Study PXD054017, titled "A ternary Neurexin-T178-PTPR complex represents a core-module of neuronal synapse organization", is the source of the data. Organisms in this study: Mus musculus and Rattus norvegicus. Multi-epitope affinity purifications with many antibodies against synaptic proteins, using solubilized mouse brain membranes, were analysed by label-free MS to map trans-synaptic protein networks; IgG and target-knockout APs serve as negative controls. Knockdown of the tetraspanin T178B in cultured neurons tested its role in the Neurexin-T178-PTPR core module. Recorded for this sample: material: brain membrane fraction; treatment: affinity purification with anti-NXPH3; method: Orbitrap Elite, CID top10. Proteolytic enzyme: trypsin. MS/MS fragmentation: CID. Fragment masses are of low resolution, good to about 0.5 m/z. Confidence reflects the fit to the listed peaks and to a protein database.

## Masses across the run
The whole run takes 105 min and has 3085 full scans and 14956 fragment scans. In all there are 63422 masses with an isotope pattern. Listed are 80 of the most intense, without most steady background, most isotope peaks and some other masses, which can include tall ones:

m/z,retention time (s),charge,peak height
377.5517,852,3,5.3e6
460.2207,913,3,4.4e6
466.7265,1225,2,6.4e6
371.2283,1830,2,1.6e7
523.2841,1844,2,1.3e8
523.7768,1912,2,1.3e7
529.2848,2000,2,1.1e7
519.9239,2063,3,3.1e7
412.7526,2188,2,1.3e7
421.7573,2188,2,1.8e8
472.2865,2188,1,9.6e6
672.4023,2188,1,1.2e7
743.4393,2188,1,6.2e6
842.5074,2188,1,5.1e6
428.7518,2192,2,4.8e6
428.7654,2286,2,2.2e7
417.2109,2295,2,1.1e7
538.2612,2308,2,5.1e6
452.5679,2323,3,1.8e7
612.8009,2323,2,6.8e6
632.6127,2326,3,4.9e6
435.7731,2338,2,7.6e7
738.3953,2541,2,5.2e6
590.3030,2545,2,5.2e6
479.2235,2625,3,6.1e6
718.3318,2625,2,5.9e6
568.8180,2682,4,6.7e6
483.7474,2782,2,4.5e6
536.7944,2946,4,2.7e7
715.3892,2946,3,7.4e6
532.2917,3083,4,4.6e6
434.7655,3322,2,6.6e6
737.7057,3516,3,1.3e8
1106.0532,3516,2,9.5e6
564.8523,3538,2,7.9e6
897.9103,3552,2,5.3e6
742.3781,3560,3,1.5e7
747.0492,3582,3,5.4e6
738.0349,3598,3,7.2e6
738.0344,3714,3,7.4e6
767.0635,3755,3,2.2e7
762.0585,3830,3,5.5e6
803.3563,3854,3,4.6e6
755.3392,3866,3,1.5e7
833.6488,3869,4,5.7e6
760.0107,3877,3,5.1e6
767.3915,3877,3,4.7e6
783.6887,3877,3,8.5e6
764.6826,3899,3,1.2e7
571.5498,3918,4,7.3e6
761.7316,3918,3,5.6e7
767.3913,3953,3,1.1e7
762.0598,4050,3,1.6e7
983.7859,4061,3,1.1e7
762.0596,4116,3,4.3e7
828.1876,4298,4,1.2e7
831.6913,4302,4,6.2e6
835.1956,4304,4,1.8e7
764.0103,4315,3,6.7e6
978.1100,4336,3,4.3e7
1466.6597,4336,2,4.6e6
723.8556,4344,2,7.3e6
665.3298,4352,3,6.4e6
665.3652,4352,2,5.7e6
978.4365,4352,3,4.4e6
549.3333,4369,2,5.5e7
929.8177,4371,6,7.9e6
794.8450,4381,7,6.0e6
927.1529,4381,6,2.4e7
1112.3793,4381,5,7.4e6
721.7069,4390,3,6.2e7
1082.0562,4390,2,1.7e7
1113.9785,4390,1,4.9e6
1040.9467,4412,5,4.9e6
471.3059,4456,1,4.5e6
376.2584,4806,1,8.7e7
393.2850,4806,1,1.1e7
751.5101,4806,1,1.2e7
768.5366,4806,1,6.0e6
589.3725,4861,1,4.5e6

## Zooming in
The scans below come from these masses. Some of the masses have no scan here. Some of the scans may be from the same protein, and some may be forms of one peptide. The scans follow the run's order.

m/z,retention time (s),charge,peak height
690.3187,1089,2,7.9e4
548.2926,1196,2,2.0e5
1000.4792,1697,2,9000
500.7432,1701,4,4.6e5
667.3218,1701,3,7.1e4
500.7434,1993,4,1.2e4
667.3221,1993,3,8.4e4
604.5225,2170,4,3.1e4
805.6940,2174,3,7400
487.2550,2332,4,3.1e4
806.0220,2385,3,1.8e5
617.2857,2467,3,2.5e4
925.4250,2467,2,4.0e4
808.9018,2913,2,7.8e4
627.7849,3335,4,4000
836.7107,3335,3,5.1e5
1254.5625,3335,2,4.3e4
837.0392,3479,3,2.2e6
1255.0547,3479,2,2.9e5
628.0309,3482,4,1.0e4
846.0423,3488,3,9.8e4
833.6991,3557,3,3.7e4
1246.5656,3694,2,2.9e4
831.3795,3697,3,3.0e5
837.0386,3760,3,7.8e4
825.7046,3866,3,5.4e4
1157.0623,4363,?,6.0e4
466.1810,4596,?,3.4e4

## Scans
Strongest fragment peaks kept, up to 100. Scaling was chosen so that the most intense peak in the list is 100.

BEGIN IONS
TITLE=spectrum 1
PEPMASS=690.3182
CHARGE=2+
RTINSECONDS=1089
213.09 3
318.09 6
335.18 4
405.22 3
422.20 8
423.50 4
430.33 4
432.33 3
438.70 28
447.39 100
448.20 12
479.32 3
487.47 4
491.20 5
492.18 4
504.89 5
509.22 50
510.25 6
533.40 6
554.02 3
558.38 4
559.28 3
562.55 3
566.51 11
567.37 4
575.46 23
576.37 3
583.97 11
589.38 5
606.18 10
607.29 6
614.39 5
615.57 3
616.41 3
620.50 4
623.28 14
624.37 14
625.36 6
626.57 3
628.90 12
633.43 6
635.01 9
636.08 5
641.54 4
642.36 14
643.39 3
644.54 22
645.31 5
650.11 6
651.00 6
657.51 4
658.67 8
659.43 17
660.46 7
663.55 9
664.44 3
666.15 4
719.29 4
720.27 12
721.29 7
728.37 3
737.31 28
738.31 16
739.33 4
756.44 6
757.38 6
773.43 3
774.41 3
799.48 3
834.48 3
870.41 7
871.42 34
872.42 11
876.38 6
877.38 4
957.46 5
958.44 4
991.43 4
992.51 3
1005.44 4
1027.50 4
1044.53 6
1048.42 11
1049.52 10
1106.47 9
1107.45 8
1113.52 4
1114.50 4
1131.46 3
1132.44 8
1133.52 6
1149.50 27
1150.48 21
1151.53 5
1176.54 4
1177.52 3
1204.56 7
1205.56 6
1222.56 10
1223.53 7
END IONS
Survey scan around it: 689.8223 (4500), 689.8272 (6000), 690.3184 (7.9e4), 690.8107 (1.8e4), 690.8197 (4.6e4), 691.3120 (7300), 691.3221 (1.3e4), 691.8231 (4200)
Peak assignments:
335.18	y2
422.20	y3
509.22	y4
738.31	y6
447.39	y7 2+
213.09	b2
642.36	b6
756.44	b7
871.42	b8
1205.56	b11
318.09	y2-NH3
405.22	y3-NH3
491.20	y4-H2O
606.18	y5-H2O
720.27	y6-H2O
876.38	y7-H2O
438.70	y7-H2O 2+
991.43	y8-H2O
1048.42	y9-H2O
1149.50	y10-H2O
575.46	y10-H2O 2+
1027.50	b10-H2O
614.39	a6
728.37	a7
624.37	b6-H2O or y5
510.25	y4 13C
643.39	b6 13C
872.42	b8 13C
Best match: LVTGDRNN(deam)SSC(cam)R [favoured]; or LVTGDRN(deam)NSSC(cam)R [outside chance]
Localization is not certain.
Source protein: Gap junction alpha-1 protein (Gja1, P23242)

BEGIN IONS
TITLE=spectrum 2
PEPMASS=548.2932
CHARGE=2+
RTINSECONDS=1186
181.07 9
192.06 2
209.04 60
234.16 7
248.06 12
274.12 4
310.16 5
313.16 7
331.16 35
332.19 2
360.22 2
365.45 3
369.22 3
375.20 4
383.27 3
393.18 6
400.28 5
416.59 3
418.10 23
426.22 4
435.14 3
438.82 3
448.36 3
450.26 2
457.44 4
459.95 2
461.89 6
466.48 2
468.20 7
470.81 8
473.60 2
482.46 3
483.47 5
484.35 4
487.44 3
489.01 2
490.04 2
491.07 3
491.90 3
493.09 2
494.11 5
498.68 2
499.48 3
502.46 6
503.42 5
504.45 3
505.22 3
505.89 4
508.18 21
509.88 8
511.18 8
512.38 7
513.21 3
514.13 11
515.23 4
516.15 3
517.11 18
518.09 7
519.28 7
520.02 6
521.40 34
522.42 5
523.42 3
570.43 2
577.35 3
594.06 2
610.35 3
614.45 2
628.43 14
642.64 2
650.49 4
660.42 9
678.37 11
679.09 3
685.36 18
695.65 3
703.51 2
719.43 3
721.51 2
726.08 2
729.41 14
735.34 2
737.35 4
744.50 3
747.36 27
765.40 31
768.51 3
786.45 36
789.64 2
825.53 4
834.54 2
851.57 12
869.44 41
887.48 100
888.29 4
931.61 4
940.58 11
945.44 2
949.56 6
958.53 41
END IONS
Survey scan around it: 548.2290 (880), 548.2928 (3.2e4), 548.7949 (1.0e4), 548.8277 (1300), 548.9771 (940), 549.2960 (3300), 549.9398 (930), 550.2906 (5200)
Peak assignments:
234.16	y2
331.16	y3
418.10	y4
628.43	y6
685.36	y7
786.45	y8
887.48	y9
958.53	y10
209.04	b2
310.16	b3
468.20	b5
678.37	b7
765.40	b8
949.56	b10
313.16	y3-H2O
610.35	y6-H2O
940.58	y10-H2O
470.81	y10-H2O 2+
393.18	b4-H2O
450.26	b5-H2O
660.42	b7-H2O
747.36	b8-H2O
181.07	a2
888.29	y9 13C
Best match: HATTGPLSPSK [secure]
Source protein: Gap junction alpha-1 protein (Gja1, P23242)

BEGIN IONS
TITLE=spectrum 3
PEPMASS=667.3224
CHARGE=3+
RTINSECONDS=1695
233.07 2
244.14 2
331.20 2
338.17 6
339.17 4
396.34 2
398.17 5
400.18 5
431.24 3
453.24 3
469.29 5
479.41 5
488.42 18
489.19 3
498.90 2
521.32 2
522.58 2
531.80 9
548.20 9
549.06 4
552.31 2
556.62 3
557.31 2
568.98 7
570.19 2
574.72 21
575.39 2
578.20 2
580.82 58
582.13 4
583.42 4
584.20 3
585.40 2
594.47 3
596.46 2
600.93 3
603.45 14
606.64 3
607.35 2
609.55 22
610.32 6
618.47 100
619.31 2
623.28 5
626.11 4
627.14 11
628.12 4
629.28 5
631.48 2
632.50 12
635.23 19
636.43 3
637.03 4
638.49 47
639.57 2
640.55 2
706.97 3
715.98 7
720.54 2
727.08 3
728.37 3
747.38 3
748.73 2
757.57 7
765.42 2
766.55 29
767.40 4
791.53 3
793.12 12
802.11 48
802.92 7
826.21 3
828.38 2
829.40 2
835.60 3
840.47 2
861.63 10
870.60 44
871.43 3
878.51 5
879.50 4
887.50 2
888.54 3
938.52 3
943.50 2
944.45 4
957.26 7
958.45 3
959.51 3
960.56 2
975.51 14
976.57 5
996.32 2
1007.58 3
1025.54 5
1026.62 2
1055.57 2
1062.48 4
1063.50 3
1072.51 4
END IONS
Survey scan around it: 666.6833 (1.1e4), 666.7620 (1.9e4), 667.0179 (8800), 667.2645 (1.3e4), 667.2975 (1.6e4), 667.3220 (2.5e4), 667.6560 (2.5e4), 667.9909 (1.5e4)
Peak assignments:
244.14	y2
548.20	y5
878.51	y8
975.51	y9
488.42	y9 2+
1062.48	y10
531.80	y10 2+
766.55	y15 2+
802.11	y16 2+
870.60	y17 2+
580.82	y17 3+
635.23	y18 3+
398.17	b3
469.29	b4
728.37	b7
938.52	b9
1025.54	b10
793.12	y16-H2O 2+
861.63	y17-H2O 2+
574.72	y17-H2O 3+
549.06	y5 13C
976.57	y9 13C
1026.62	b10 13C
1063.50	y10 13C
Best match: PYHATTGPLSPSKDC(cam)GSPK [secure]
Source protein: Gap junction alpha-1 protein (Gja1, P23242)

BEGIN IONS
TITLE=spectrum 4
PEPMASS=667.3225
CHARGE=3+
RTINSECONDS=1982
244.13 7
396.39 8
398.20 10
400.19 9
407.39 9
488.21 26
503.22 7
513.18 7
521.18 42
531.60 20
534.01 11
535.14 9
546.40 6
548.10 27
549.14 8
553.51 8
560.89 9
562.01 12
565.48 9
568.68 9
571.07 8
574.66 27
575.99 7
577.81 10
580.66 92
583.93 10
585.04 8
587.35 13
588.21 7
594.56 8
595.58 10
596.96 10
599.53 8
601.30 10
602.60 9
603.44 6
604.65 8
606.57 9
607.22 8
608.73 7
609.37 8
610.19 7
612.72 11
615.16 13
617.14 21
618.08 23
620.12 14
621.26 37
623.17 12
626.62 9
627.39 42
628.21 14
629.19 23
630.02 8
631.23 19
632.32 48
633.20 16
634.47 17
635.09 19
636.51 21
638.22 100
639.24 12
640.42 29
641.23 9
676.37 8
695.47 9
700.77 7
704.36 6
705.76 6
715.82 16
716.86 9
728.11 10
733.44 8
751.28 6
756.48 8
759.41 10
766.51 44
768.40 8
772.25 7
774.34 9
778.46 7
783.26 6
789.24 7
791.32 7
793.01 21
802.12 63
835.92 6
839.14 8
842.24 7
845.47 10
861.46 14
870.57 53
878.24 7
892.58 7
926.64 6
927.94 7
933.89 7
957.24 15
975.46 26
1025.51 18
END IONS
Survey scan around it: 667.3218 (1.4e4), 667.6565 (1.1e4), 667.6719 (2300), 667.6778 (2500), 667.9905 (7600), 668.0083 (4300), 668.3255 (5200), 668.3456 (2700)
The same precursor as scan 3, but 5 min later. Shared peaks include scan 3's y2, y5, y9, y9 2+, y15 2+, y16 2+, y17 2+ and y17 3+.
Peak assignments:
244.13	y2
548.10	y5
791.32	y7
396.39	y7 2+
975.46	y9
488.21	y9 2+
715.82	y14 2+
766.51	y15 2+
802.12	y16 2+
870.57	y17 2+
580.66	y17 3+
398.20	b3
1025.51	b10
513.18	b10 2+
562.01	b11 2+
774.34	y7-NH3
549.14	y5 13C
Best match: PYHATTGPLSPSKDC(cam)GSPK [secure]
Source protein: Gap junction alpha-1 protein (Gja1, P23242)

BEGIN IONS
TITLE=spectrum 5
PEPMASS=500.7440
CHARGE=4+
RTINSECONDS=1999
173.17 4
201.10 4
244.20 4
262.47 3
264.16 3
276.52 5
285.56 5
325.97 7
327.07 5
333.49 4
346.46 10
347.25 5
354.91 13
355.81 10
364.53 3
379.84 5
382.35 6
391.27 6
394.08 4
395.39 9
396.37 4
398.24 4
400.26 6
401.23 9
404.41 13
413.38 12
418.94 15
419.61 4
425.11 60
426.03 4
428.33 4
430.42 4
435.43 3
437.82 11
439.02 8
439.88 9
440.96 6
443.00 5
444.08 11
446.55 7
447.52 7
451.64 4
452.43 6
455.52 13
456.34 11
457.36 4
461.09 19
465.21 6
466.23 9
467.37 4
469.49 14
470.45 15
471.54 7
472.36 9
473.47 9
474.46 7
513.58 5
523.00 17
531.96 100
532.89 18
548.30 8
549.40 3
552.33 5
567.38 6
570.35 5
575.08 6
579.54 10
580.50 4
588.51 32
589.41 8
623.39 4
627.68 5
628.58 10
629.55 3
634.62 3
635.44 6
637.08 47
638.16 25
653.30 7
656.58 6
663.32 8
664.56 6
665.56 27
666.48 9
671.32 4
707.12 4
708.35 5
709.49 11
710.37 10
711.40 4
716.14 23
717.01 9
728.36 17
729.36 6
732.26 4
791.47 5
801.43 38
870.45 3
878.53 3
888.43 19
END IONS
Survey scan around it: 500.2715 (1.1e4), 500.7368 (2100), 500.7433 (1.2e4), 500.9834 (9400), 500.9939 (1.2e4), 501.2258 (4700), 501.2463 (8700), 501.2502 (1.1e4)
The same neutral mass as scan 4, at another charge and at about the same time. Shared peaks include scan 4's b3, y2, y5, y7 and y14 2+.
Peak assignments:
244.20	y2
548.30	y5
663.32	y6
791.47	y7
878.53	y8
439.88	y8 2+
531.96	y10 2+
588.51	y11 2+
637.08	y12 2+
425.11	y12 3+
665.56	y13 2+
444.08	y13 3+
716.14	y14 2+
801.43	y16 2+
398.24	b3
570.35	b5
671.32	b6
728.36	b7
413.38	b8 2+
549.40	y5 13C
729.36	b7 13C
Best match: PYHATTGPLSPSKDC(cam)GSPK [secure]
Source protein: Gap junction alpha-1 protein (Gja1, P23242)

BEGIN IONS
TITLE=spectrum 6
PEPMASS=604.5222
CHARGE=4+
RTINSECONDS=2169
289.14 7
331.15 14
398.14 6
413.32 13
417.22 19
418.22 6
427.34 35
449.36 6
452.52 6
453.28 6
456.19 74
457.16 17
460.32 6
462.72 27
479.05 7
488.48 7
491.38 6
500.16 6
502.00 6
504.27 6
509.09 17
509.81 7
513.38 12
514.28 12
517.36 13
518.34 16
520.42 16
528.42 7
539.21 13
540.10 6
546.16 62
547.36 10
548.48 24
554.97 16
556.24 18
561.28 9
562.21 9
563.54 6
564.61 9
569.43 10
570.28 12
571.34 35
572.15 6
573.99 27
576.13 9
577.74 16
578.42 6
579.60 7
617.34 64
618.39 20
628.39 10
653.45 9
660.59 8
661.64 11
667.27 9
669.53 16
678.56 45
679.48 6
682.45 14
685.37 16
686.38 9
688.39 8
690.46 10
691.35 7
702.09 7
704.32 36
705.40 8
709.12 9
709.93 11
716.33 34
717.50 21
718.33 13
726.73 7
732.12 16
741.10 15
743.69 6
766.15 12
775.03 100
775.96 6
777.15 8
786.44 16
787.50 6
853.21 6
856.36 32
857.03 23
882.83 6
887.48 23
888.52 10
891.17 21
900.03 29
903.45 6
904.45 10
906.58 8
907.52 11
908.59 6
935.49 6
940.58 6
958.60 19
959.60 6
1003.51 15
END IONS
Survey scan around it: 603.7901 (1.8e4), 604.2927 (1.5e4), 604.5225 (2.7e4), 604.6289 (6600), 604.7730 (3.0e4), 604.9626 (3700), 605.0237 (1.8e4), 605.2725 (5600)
Peak assignments:
289.14	y2
417.22	y3
546.16	y4
617.34	y5
704.32	y6
741.10	y12 2+
520.42	b4
682.45	b11 2+
775.03	b13 2+
856.36	b14 2+
900.03	b15 2+
418.22	y3 13C
547.36	y4 13C
618.39	y5 13C
705.40	y6 13C
Best match: NYNKQASEQNWANYSAEQNR [secure]
Source protein: Gap junction alpha-1 protein (Gja1, P23242)

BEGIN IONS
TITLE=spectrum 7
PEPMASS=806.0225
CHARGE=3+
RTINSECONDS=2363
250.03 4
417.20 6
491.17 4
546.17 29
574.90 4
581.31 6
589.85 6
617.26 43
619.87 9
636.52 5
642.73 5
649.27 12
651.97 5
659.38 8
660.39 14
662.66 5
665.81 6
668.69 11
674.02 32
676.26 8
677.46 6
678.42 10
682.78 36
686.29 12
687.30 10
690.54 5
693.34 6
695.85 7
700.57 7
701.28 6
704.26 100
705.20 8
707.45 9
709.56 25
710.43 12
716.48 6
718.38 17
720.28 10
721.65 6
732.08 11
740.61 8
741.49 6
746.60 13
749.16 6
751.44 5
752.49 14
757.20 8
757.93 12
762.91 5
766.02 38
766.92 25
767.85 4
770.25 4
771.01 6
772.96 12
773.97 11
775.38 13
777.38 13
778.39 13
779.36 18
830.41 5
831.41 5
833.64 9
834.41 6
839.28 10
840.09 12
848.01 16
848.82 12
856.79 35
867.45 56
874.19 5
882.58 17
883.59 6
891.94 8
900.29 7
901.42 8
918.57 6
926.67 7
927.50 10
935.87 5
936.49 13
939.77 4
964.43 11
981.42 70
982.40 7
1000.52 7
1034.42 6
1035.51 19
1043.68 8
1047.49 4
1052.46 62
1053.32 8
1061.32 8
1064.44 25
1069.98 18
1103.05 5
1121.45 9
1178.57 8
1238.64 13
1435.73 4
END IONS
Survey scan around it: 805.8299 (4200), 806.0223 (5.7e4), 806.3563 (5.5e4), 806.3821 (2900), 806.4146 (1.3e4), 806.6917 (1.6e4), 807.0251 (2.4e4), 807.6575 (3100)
Against scan 6, the neutral mass is about 0.99 Da heavier. Recurring here: that scan's b13 2+, b14 2+, b15 2+, y3, y4, y5, y6 and y12 2+.
Peak assignments:
417.20	y3
546.17	y4
617.26	y5
704.26	y6
867.45	y7
981.42	y8
491.17	y8 2+
1052.46	y9
1238.64	y10
619.87	y10 2+
740.61	y12 2+
1069.98	y18 2+
649.27	b5
720.28	b6
1178.57	b10
589.85	b10 2+
682.78	b11 2+
1435.73	b12
718.38	b12 2+
775.38	b13 2+
856.79	b14 2+
900.29	b15 2+
935.87	b16 2+
1000.52	b17 2+
1121.45	b19 2+
686.29	y6-H2O
964.43	y8-NH3
1034.42	y9-H2O
1035.51	y9-NH3
1047.49	b9-NH3
674.02	b11-H2O 2+
848.01	b14-H2O 2+
250.03	a2
779.36	a7
1064.44	b9 or b18 2+
705.20	y6 13C
982.40	y8 13C
1053.32	y9 13C
Best match: NYN(deam)KQASEQNWANYSAEQNR [uncertain]; or NYNKQ(deam)ASEQNWANYSAEQNR [outside chance]; or N(deam)YNKQASEQNWANYSAEQNR [outside chance]
Localization is not certain.
Source protein: Gap junction alpha-1 protein (Gja1, P23242)

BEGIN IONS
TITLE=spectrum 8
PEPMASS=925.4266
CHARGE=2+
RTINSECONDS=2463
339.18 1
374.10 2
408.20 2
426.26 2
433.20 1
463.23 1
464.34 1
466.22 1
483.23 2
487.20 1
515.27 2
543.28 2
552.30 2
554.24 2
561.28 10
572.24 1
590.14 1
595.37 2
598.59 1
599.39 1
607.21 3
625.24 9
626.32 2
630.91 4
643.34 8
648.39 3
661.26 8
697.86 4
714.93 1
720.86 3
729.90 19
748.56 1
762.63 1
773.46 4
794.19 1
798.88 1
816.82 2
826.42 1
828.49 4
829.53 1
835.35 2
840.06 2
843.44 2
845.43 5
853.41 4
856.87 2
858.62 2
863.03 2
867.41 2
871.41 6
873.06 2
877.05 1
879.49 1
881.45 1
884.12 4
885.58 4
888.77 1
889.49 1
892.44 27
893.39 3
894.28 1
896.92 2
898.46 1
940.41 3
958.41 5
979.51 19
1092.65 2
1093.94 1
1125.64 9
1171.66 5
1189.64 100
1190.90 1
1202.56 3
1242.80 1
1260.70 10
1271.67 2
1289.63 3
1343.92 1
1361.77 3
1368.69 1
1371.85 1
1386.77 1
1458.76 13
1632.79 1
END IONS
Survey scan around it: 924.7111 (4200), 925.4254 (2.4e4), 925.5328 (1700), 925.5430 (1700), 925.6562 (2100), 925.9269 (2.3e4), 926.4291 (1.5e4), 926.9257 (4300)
Peak assignments:
561.28	y5
648.39	y6
892.44	y8
979.51	y9
1189.64	y11
1260.70	y12
630.91	y12 2+
1361.77	y13
1458.76	y14
729.90	y14 2+
773.46	y15 2+
661.26	b7
871.41	b9
958.41	b10
1202.56	b12
1289.63	b13
543.28	y5-H2O
1171.66	y11-H2O
720.86	y14-H2O 2+
643.34	b7-H2O
853.41	b9-H2O
940.41	b10-H2O
1271.67	b13-H2O
893.39	y8 13C
Best match: GC(cam)SSPTAPLSPM(ox)SPPGYK [secure]
Source protein: Gap junction alpha-1 protein (Gja1, P23242)

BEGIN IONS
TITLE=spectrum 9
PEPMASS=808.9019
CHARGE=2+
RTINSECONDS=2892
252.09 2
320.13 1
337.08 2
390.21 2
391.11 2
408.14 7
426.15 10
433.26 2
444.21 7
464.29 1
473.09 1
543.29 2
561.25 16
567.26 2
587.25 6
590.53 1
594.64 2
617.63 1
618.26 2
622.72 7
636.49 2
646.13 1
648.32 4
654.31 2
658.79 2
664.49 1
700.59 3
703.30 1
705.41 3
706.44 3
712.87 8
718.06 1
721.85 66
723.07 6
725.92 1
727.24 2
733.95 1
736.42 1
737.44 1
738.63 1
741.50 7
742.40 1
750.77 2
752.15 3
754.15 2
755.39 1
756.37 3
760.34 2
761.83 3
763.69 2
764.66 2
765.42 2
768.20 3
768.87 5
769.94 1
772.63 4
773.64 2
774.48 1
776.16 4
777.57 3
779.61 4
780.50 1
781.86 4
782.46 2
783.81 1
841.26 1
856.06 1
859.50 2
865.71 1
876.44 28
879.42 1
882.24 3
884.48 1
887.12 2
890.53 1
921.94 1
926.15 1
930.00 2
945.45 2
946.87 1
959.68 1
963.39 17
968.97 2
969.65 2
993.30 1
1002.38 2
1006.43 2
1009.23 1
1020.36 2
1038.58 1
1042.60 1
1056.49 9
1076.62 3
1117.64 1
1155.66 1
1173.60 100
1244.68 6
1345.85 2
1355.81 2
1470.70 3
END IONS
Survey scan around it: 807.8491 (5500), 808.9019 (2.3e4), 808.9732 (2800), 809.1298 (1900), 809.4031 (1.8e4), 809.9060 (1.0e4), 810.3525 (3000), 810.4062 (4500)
Against scan 8, the neutral mass is about 233.05 Da lighter. Recurring here: scan 8's y5 and y6. Shifted by that mass: that scan's b13 to 1056.49 (b11 here).
Peak assignments:
561.25	y5
648.32	y6
876.44	y8
963.39	y9
1076.62	y10
1173.60	y11
587.25	y11 2+
1244.68	y12
721.85	y14 2+
444.21	b5
654.31	b7
741.50	b8
1056.49	b11
1470.70	b15
543.29	y5-H2O
712.87	y14-H2O 2+
756.37	y15-H2O 2+
426.15	b5-H2O
742.40	b8 13C
Best match: SSPTAPLSPMSPPGYK [secure]
Source protein: Gap junction alpha-1 protein (Gja1, P23242)

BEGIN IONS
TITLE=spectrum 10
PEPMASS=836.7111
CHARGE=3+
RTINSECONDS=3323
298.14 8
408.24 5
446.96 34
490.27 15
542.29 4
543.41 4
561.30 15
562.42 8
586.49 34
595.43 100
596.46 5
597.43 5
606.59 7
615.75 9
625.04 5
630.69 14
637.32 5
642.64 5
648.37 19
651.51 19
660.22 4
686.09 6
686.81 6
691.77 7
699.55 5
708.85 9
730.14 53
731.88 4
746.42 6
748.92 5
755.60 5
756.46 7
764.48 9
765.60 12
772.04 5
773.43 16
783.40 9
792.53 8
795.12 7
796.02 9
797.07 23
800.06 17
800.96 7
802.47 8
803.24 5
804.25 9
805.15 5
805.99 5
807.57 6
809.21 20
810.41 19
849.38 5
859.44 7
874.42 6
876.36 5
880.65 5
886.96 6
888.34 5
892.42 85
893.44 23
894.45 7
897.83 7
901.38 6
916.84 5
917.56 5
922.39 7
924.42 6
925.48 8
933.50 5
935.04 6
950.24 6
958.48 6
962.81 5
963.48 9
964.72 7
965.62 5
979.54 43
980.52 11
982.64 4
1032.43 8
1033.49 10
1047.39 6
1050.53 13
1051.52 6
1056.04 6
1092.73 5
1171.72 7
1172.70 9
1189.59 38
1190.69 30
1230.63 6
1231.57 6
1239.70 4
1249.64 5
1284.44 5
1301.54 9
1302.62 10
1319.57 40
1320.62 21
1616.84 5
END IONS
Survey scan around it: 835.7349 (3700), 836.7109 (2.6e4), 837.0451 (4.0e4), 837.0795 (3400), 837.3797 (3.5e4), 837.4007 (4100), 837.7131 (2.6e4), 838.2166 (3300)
Relative to scan 8, this peptide measures about 658.27 Da heavier. Recurring here: scan 8's y5, y6, y8, y9, y11, y12 2+, y14 2+ and y15 2+. Moved by the same mass: scan 8's b7 to 1319.57 (b12 here), b10 to 1616.84 (b15 here).
Peak assignments:
561.30	y5
648.37	y6
892.42	y8
446.96	y8 2+
979.54	y9
490.27	y9 2+
1189.59	y11
595.43	y11 2+
630.69	y12 2+
730.14	y14 2+
773.43	y15 2+
925.48	y18 2+
982.64	y19 2+
1056.04	y20 2+
876.36	b7
963.48	b8
1050.53	b9
1319.57	b12
708.85	b13 2+
765.60	b14 2+
1616.84	b15
809.21	b15 2+
874.42	y8-H2O
586.49	y11-H2O 2+
764.48	y15-H2O 2+
1032.43	b9-H2O
1033.49	b9-NH3
615.75	b11-H2O 2+
1301.54	b12-H2O
651.51	b12-H2O 2+
800.06	b15-H2O 2+
1172.70	b22-H2O 2+
562.42	y5 13C
893.44	y8 13C
980.52	y9 13C
1051.52	b9 13C
1190.69	y11 13C
1320.62	b12 13C
Best match: YAYFNGC(cam)SSPTAPLSPM(ox)SPPGYK [secure]
Source protein: Gap junction alpha-1 protein (Gja1, P23242)

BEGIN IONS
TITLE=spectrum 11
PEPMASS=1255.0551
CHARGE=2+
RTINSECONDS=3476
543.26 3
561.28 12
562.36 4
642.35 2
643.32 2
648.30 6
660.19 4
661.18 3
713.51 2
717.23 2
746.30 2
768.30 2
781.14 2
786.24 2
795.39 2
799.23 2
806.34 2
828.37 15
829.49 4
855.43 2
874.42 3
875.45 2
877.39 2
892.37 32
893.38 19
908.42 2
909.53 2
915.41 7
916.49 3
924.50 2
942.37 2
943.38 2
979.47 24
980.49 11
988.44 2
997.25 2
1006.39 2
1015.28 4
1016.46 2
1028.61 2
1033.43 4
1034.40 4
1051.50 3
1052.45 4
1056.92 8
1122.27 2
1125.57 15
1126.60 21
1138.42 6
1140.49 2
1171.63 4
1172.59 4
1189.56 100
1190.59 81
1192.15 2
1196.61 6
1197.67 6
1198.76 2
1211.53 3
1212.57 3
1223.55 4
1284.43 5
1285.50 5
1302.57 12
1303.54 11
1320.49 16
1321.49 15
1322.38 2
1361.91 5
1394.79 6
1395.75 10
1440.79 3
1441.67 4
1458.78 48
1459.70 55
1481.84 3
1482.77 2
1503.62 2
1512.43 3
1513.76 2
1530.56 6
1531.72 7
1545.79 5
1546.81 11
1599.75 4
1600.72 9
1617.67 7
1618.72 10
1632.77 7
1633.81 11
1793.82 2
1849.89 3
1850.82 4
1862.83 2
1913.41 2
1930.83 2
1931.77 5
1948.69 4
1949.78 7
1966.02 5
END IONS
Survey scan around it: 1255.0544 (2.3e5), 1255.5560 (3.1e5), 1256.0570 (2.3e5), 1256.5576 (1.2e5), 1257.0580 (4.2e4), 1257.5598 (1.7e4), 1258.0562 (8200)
Compared with scan 10, this peptide measures about 0.98 Da heavier. The peaks in common include that scan's y5, y6, y8, y9 and y11.
Peak assignments:
561.28	y5
648.30	y6
795.39	y7
892.37	y8
979.47	y9
1189.56	y11
1458.78	y14
1545.79	y15
1632.77	y16
1849.89	y18
1056.92	y20 2+
660.19	b5
717.23	b6
1051.50	b9
1320.49	b12
1530.56	b14
1617.67	b15
1948.69	b18
543.26	y5-H2O
874.42	y8-H2O
1171.63	y11-H2O
1172.59	y11-NH3
1440.79	y14-H2O
1441.67	y14-NH3
643.32	b5-NH3
1033.43	b9-H2O
1302.57	b12-H2O
1599.75	b15-H2O
1600.72	b15-NH3
1930.83	b18-H2O
1931.77	b18-NH3
562.36	y5 13C
893.38	y8 13C
980.49	y9 13C
1190.59	y11 13C
1303.54	b12-H2O 13C
1321.49	b12 13C
Best match: YAYFN(deam)GC(cam)SSPTAPLSPM(ox)SPPGYK [probable]
Source protein: Gap junction alpha-1 protein (Gja1, P23242)

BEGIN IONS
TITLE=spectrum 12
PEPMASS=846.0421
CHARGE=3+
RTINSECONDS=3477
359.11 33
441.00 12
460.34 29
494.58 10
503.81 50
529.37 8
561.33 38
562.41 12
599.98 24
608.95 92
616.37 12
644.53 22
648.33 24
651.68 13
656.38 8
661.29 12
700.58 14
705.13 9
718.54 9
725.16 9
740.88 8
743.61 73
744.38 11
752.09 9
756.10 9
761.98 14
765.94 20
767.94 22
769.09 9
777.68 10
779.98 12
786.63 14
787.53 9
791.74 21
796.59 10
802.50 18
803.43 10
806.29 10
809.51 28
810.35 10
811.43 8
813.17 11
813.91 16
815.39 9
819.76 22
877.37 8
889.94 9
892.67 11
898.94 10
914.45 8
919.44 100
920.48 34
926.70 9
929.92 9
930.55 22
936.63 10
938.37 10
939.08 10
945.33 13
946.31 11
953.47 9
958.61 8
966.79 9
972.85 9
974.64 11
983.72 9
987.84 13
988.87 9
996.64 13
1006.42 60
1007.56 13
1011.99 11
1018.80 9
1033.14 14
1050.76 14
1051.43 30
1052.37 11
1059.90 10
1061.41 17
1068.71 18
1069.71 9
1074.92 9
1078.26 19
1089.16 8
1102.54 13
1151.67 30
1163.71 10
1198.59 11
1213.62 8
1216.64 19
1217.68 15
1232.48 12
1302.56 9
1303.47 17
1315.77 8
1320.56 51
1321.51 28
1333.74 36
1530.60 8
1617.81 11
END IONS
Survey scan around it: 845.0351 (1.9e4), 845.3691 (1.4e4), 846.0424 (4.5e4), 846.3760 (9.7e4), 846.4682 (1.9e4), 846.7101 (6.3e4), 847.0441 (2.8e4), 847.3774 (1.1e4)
Relative to scan 10, the neutral mass is about 27.99 Da heavier. Shared peaks include that scan's y5. Moved by the same mass, divided by the ion's charge: scan 10's y11 2+ to 608.95, y19 2+ to 996.64.
Peak assignments:
561.33	y5
608.95	y11 2+
743.61	y14 2+
996.64	y19 2+
1151.67	y21 2+
806.29	y7-NH3
1102.54	y10-H2O
945.33	b8-H2O
562.41	y5 13C
Best match: YAYFNGC(cam)SSPTAPLSPM(ox)S(fo)PPGYK [favoured]; or YAYFNGC(cam)SSPTAPLS(fo)PM(ox)SPPGYK [outside chance]
Localization is not certain.
Source protein: Gap junction alpha-1 protein (Gja1, P23242)

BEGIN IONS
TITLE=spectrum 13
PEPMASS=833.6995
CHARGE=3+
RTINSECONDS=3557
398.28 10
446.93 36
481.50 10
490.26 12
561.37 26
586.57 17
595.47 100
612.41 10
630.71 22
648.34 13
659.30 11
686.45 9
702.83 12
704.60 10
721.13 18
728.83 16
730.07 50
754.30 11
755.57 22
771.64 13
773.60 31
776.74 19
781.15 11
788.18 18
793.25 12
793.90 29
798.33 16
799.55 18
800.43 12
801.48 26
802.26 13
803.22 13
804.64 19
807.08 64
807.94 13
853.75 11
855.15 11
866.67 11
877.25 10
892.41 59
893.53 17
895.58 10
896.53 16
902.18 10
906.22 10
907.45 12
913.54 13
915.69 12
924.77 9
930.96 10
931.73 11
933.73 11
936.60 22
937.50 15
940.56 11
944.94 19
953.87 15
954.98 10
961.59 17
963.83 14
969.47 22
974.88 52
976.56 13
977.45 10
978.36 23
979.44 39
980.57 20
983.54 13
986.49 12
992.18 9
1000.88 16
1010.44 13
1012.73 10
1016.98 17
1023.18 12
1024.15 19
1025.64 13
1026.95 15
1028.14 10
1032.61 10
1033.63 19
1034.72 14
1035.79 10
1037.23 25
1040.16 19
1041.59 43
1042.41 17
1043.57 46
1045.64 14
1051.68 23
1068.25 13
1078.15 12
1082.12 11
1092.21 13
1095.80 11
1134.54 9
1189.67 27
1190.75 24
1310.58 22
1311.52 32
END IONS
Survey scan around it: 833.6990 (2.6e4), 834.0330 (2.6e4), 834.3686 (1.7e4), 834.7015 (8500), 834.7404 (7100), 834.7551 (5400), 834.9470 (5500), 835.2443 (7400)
Compared with scan 10, this peptide measures about 9.03 Da lighter. Shared peaks include scan 10's y5, y6, y8 2+, y9, y11, y11 2+, y14 2+ and y15 2+. Shifted by that mass, divided by the ion's charge: scan 10's b9 to 1041.59, b12 to 1310.58, b13 2+ to 704.60, b15 2+ to 804.64, y20 2+ to 1051.68.
Peak assignments:
561.37	y5
648.34	y6
446.93	y8 2+
979.44	y9
1189.67	y11
595.47	y11 2+
730.07	y14 2+
773.60	y15 2+
1051.68	y20 2+
398.28	b3
659.30	b5
1041.59	b9
1310.58	b12
704.60	b13 2+
804.64	b15 2+
1095.80	b21 2+
892.41	y8 or y17 2+
980.57	y9 13C
1042.41	b9 13C
1190.75	y11 13C
Best match: YAYFNGC(triox)SSPTAPLSPM(ox)SPPGYK [favoured]
Source protein: Gap junction alpha-1 protein (Gja1, P23242), if the peptide is right

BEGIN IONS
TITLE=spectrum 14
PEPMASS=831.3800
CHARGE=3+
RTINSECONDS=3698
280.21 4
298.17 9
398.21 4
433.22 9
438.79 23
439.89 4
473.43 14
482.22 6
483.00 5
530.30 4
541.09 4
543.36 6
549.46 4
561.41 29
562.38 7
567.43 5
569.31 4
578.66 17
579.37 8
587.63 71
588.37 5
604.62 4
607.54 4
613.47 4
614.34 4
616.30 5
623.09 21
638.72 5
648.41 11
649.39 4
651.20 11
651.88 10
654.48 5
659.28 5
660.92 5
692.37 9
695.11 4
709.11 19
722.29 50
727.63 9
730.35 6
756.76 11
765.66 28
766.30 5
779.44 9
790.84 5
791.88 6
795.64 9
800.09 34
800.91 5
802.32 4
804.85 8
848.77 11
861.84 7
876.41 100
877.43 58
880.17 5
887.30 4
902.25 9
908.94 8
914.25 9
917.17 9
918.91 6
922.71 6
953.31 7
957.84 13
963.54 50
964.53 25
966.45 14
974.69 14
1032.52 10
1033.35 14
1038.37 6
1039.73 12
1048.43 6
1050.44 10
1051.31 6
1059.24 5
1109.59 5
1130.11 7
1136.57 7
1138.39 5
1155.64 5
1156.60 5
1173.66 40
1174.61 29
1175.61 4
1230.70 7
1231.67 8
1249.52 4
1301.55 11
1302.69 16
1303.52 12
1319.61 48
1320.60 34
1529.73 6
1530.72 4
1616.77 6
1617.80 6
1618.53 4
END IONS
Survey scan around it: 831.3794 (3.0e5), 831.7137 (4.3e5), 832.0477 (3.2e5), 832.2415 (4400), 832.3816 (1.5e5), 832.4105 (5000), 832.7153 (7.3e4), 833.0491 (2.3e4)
Compared with scan 10, this peptide measures about 15.99 Da lighter. Recurring here: scan 10's b9, b12, b13 2+, y5 and y6. Moved by the same mass, divided by the ion's charge: scan 10's y9 to 963.54, y11 2+ to 587.63, y12 2+ to 623.09, y14 2+ to 722.29, y19 2+ to 974.69.
Peak assignments:
561.41	y5
648.41	y6
779.44	y7
963.54	y9
587.63	y11 2+
623.09	y12 2+
722.29	y14 2+
974.69	y19 2+
398.21	b3
659.28	b5
1050.44	b9
1319.61	b12
709.11	b13 2+
1529.73	b14
966.45	b18 2+
543.36	y5-H2O
1155.64	y11-H2O
1032.52	b9-H2O
1033.35	b9-NH3
1301.55	b12-H2O
914.25	b17-H2O 2+
438.79	y8 2+ or b7 2+
765.66	y15 2+ or b14 2+
800.09	b15-H2O 2+ or y16-H2O 2+
876.41	b7 or y8
1173.66	y11 or b22 2+
562.38	y5 13C
649.39	y6 13C
964.53	y9 13C
1051.31	b9 13C
1320.60	b12 13C
1530.72	b14 13C
Best match: YAYFNGC(cam)SSPTAPLSPMSPPGYK [secure]
Source protein: Gap junction alpha-1 protein (Gja1, P23242)

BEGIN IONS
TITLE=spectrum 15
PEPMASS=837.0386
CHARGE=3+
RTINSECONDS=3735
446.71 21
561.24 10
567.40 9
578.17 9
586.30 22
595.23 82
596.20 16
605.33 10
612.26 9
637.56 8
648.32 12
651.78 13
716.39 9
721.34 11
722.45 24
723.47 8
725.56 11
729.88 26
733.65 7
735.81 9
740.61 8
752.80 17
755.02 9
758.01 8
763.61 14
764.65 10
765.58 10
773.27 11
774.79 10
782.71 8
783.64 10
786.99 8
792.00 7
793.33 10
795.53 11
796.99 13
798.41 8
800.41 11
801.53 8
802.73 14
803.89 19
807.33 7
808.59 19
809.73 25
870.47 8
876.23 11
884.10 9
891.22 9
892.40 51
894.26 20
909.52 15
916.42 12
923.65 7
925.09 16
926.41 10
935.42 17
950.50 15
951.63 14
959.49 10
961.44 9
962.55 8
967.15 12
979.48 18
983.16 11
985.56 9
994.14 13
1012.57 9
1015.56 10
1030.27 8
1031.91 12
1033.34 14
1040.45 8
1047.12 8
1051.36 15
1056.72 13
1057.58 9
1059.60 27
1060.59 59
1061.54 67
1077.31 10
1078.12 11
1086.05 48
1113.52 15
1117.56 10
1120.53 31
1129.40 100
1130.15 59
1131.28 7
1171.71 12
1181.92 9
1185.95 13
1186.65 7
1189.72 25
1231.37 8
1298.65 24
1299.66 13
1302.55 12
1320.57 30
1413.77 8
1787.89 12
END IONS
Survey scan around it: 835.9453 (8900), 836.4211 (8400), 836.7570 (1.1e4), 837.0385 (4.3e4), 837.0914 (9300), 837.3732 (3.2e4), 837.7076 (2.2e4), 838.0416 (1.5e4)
Same neutral mass as scan 11, at another charge, but 4 min later. The peaks in common include scan 11's b12, y5, y6, y7, y8, y9, y11 and y20 2+.
Peak assignments:
561.24	y5
648.32	y6
795.53	y7
892.40	y8
979.48	y9
1189.72	y11
595.23	y11 2+
729.88	y14 2+
773.27	y15 2+
983.16	y19 2+
1056.72	y20 2+
1051.36	b9
1320.57	b12
809.73	b15 2+
961.44	y9-H2O
1033.34	b9-H2O
1231.37	b11-H2O
1120.53	a10
Best match: YAYFN(deam)GC(cam)SSPTAPLSPM(ox)SPPGYK [favoured]
Source protein: Gap junction alpha-1 protein (Gja1, P23242), if the peptide is right

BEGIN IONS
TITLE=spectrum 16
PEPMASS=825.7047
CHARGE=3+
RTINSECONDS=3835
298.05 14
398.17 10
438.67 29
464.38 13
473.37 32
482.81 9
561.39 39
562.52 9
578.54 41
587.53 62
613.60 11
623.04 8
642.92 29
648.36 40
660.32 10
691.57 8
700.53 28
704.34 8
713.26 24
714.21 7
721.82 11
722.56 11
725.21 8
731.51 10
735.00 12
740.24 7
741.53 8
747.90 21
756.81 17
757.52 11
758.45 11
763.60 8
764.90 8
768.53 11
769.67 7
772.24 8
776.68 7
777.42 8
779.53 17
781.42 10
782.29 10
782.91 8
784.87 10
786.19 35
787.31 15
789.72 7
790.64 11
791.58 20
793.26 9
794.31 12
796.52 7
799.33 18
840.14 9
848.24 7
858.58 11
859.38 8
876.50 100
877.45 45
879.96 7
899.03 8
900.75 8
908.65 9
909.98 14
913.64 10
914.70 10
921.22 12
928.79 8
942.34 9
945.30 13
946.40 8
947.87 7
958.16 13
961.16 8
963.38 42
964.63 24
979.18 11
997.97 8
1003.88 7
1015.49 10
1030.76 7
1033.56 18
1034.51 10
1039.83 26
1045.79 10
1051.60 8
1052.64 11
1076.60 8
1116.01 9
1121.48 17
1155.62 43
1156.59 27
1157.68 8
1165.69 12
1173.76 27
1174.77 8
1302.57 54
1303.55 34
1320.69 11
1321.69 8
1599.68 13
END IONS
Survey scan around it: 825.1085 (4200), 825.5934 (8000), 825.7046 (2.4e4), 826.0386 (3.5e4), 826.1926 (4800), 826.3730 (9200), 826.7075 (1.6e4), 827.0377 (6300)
Against scan 14, this peptide measures about 17.03 Da lighter. The peaks in common include that scan's b3, y5, y6, y7, y9, y11 2+, y12 2+ and y14 2+. Shifted by that mass, divided by the ion's charge: that scan's b9 to 1033.56, b12 to 1302.57, b13 2+ to 700.53, b18 2+ to 958.16.
Peak assignments:
464.38	y4
561.39	y5
648.36	y6
779.53	y7
876.50	y8
963.38	y9
1076.60	y10
1173.76	y11
587.53	y11 2+
623.04	y12 2+
721.82	y14 2+
1039.83	y20 2+
1121.48	y21 2+
398.17	b3
1033.56	b9
1302.57	b12
700.53	b13 2+
1599.68	b15
958.16	b18 2+
858.58	y8-H2O
578.54	y11-H2O 2+
879.96	y17-H2O 2+
1030.76	y20-H2O 2+
1015.49	b9-H2O
642.92	b12-H2O 2+
691.57	b13-H2O 2+
791.58	b15-H2O 2+
840.14	b16-H2O 2+
562.52	y5 13C
877.45	y8 13C
1034.51	b9 13C
1174.77	y11 13C
1303.55	b12 13C
Best match: YAYFN(-nh3)GC(cam)SSPTAPLSPMSPPGYK [favoured]
Source protein: Gap junction alpha-1 protein (Gja1, P23242), if the peptide is right

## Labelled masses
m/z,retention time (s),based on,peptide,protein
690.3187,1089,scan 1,LVTGDRNN(deam)SSC(cam)R (site uncertain),Gja1
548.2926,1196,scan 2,HATTGPLSPSK,Gja1
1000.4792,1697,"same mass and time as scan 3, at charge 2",PYHATTGPLSPSKDC(cam)GSPK,Gja1
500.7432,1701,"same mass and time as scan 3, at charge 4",PYHATTGPLSPSKDC(cam)GSPK,Gja1
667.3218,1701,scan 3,PYHATTGPLSPSKDC(cam)GSPK,Gja1
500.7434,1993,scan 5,PYHATTGPLSPSKDC(cam)GSPK,Gja1
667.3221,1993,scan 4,PYHATTGPLSPSKDC(cam)GSPK,Gja1
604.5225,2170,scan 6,NYNKQASEQNWANYSAEQNR,Gja1
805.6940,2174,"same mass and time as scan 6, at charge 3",NYNKQASEQNWANYSAEQNR,Gja1
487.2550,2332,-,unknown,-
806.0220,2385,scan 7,NYN(deam)KQASEQNWANYSAEQNR (site uncertain),Gja1
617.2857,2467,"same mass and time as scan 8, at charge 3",GC(cam)SSPTAPLSPM(ox)SPPGYK,Gja1
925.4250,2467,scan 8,GC(cam)SSPTAPLSPM(ox)SPPGYK,Gja1
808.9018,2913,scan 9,SSPTAPLSPMSPPGYK,Gja1
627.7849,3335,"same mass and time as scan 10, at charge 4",YAYFNGC(cam)SSPTAPLSPM(ox)SPPGYK,Gja1
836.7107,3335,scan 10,YAYFNGC(cam)SSPTAPLSPM(ox)SPPGYK,Gja1
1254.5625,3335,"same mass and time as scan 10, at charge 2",YAYFNGC(cam)SSPTAPLSPM(ox)SPPGYK,Gja1
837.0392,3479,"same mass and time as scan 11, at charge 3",YAYFN(deam)GC(cam)SSPTAPLSPM(ox)SPPGYK,Gja1
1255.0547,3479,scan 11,YAYFN(deam)GC(cam)SSPTAPLSPM(ox)SPPGYK,Gja1
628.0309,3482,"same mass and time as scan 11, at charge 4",YAYFN(deam)GC(cam)SSPTAPLSPM(ox)SPPGYK,Gja1
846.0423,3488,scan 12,YAYFNGC(cam)SSPTAPLSPM(ox)S(fo)PPGYK (site uncertain),Gja1
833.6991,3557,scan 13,YAYFNGC(triox)SSPTAPLSPM(ox)SPPGYK (uncertain),"Gja1, if the peptide is right"
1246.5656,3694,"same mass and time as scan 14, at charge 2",YAYFNGC(cam)SSPTAPLSPMSPPGYK,Gja1
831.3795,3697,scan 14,YAYFNGC(cam)SSPTAPLSPMSPPGYK,Gja1
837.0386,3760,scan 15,YAYFN(deam)GC(cam)SSPTAPLSPM(ox)SPPGYK (uncertain),"Gja1, if the peptide is right"
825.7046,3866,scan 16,YAYFN(-nh3)GC(cam)SSPTAPLSPMSPPGYK (uncertain),"Gja1, if the peptide is right"
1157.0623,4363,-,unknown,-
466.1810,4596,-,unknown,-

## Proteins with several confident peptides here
- Scans 1, 2, 3, 4, 5, 6, 7, 8, 9, 10, 11, 12 and 14: 7 peptides of Gap junction alpha-1 protein (Gja1, P23242). These scans cover residues 246-319 of its 382 residues. Scans 13, 15 and 16 may belong here too.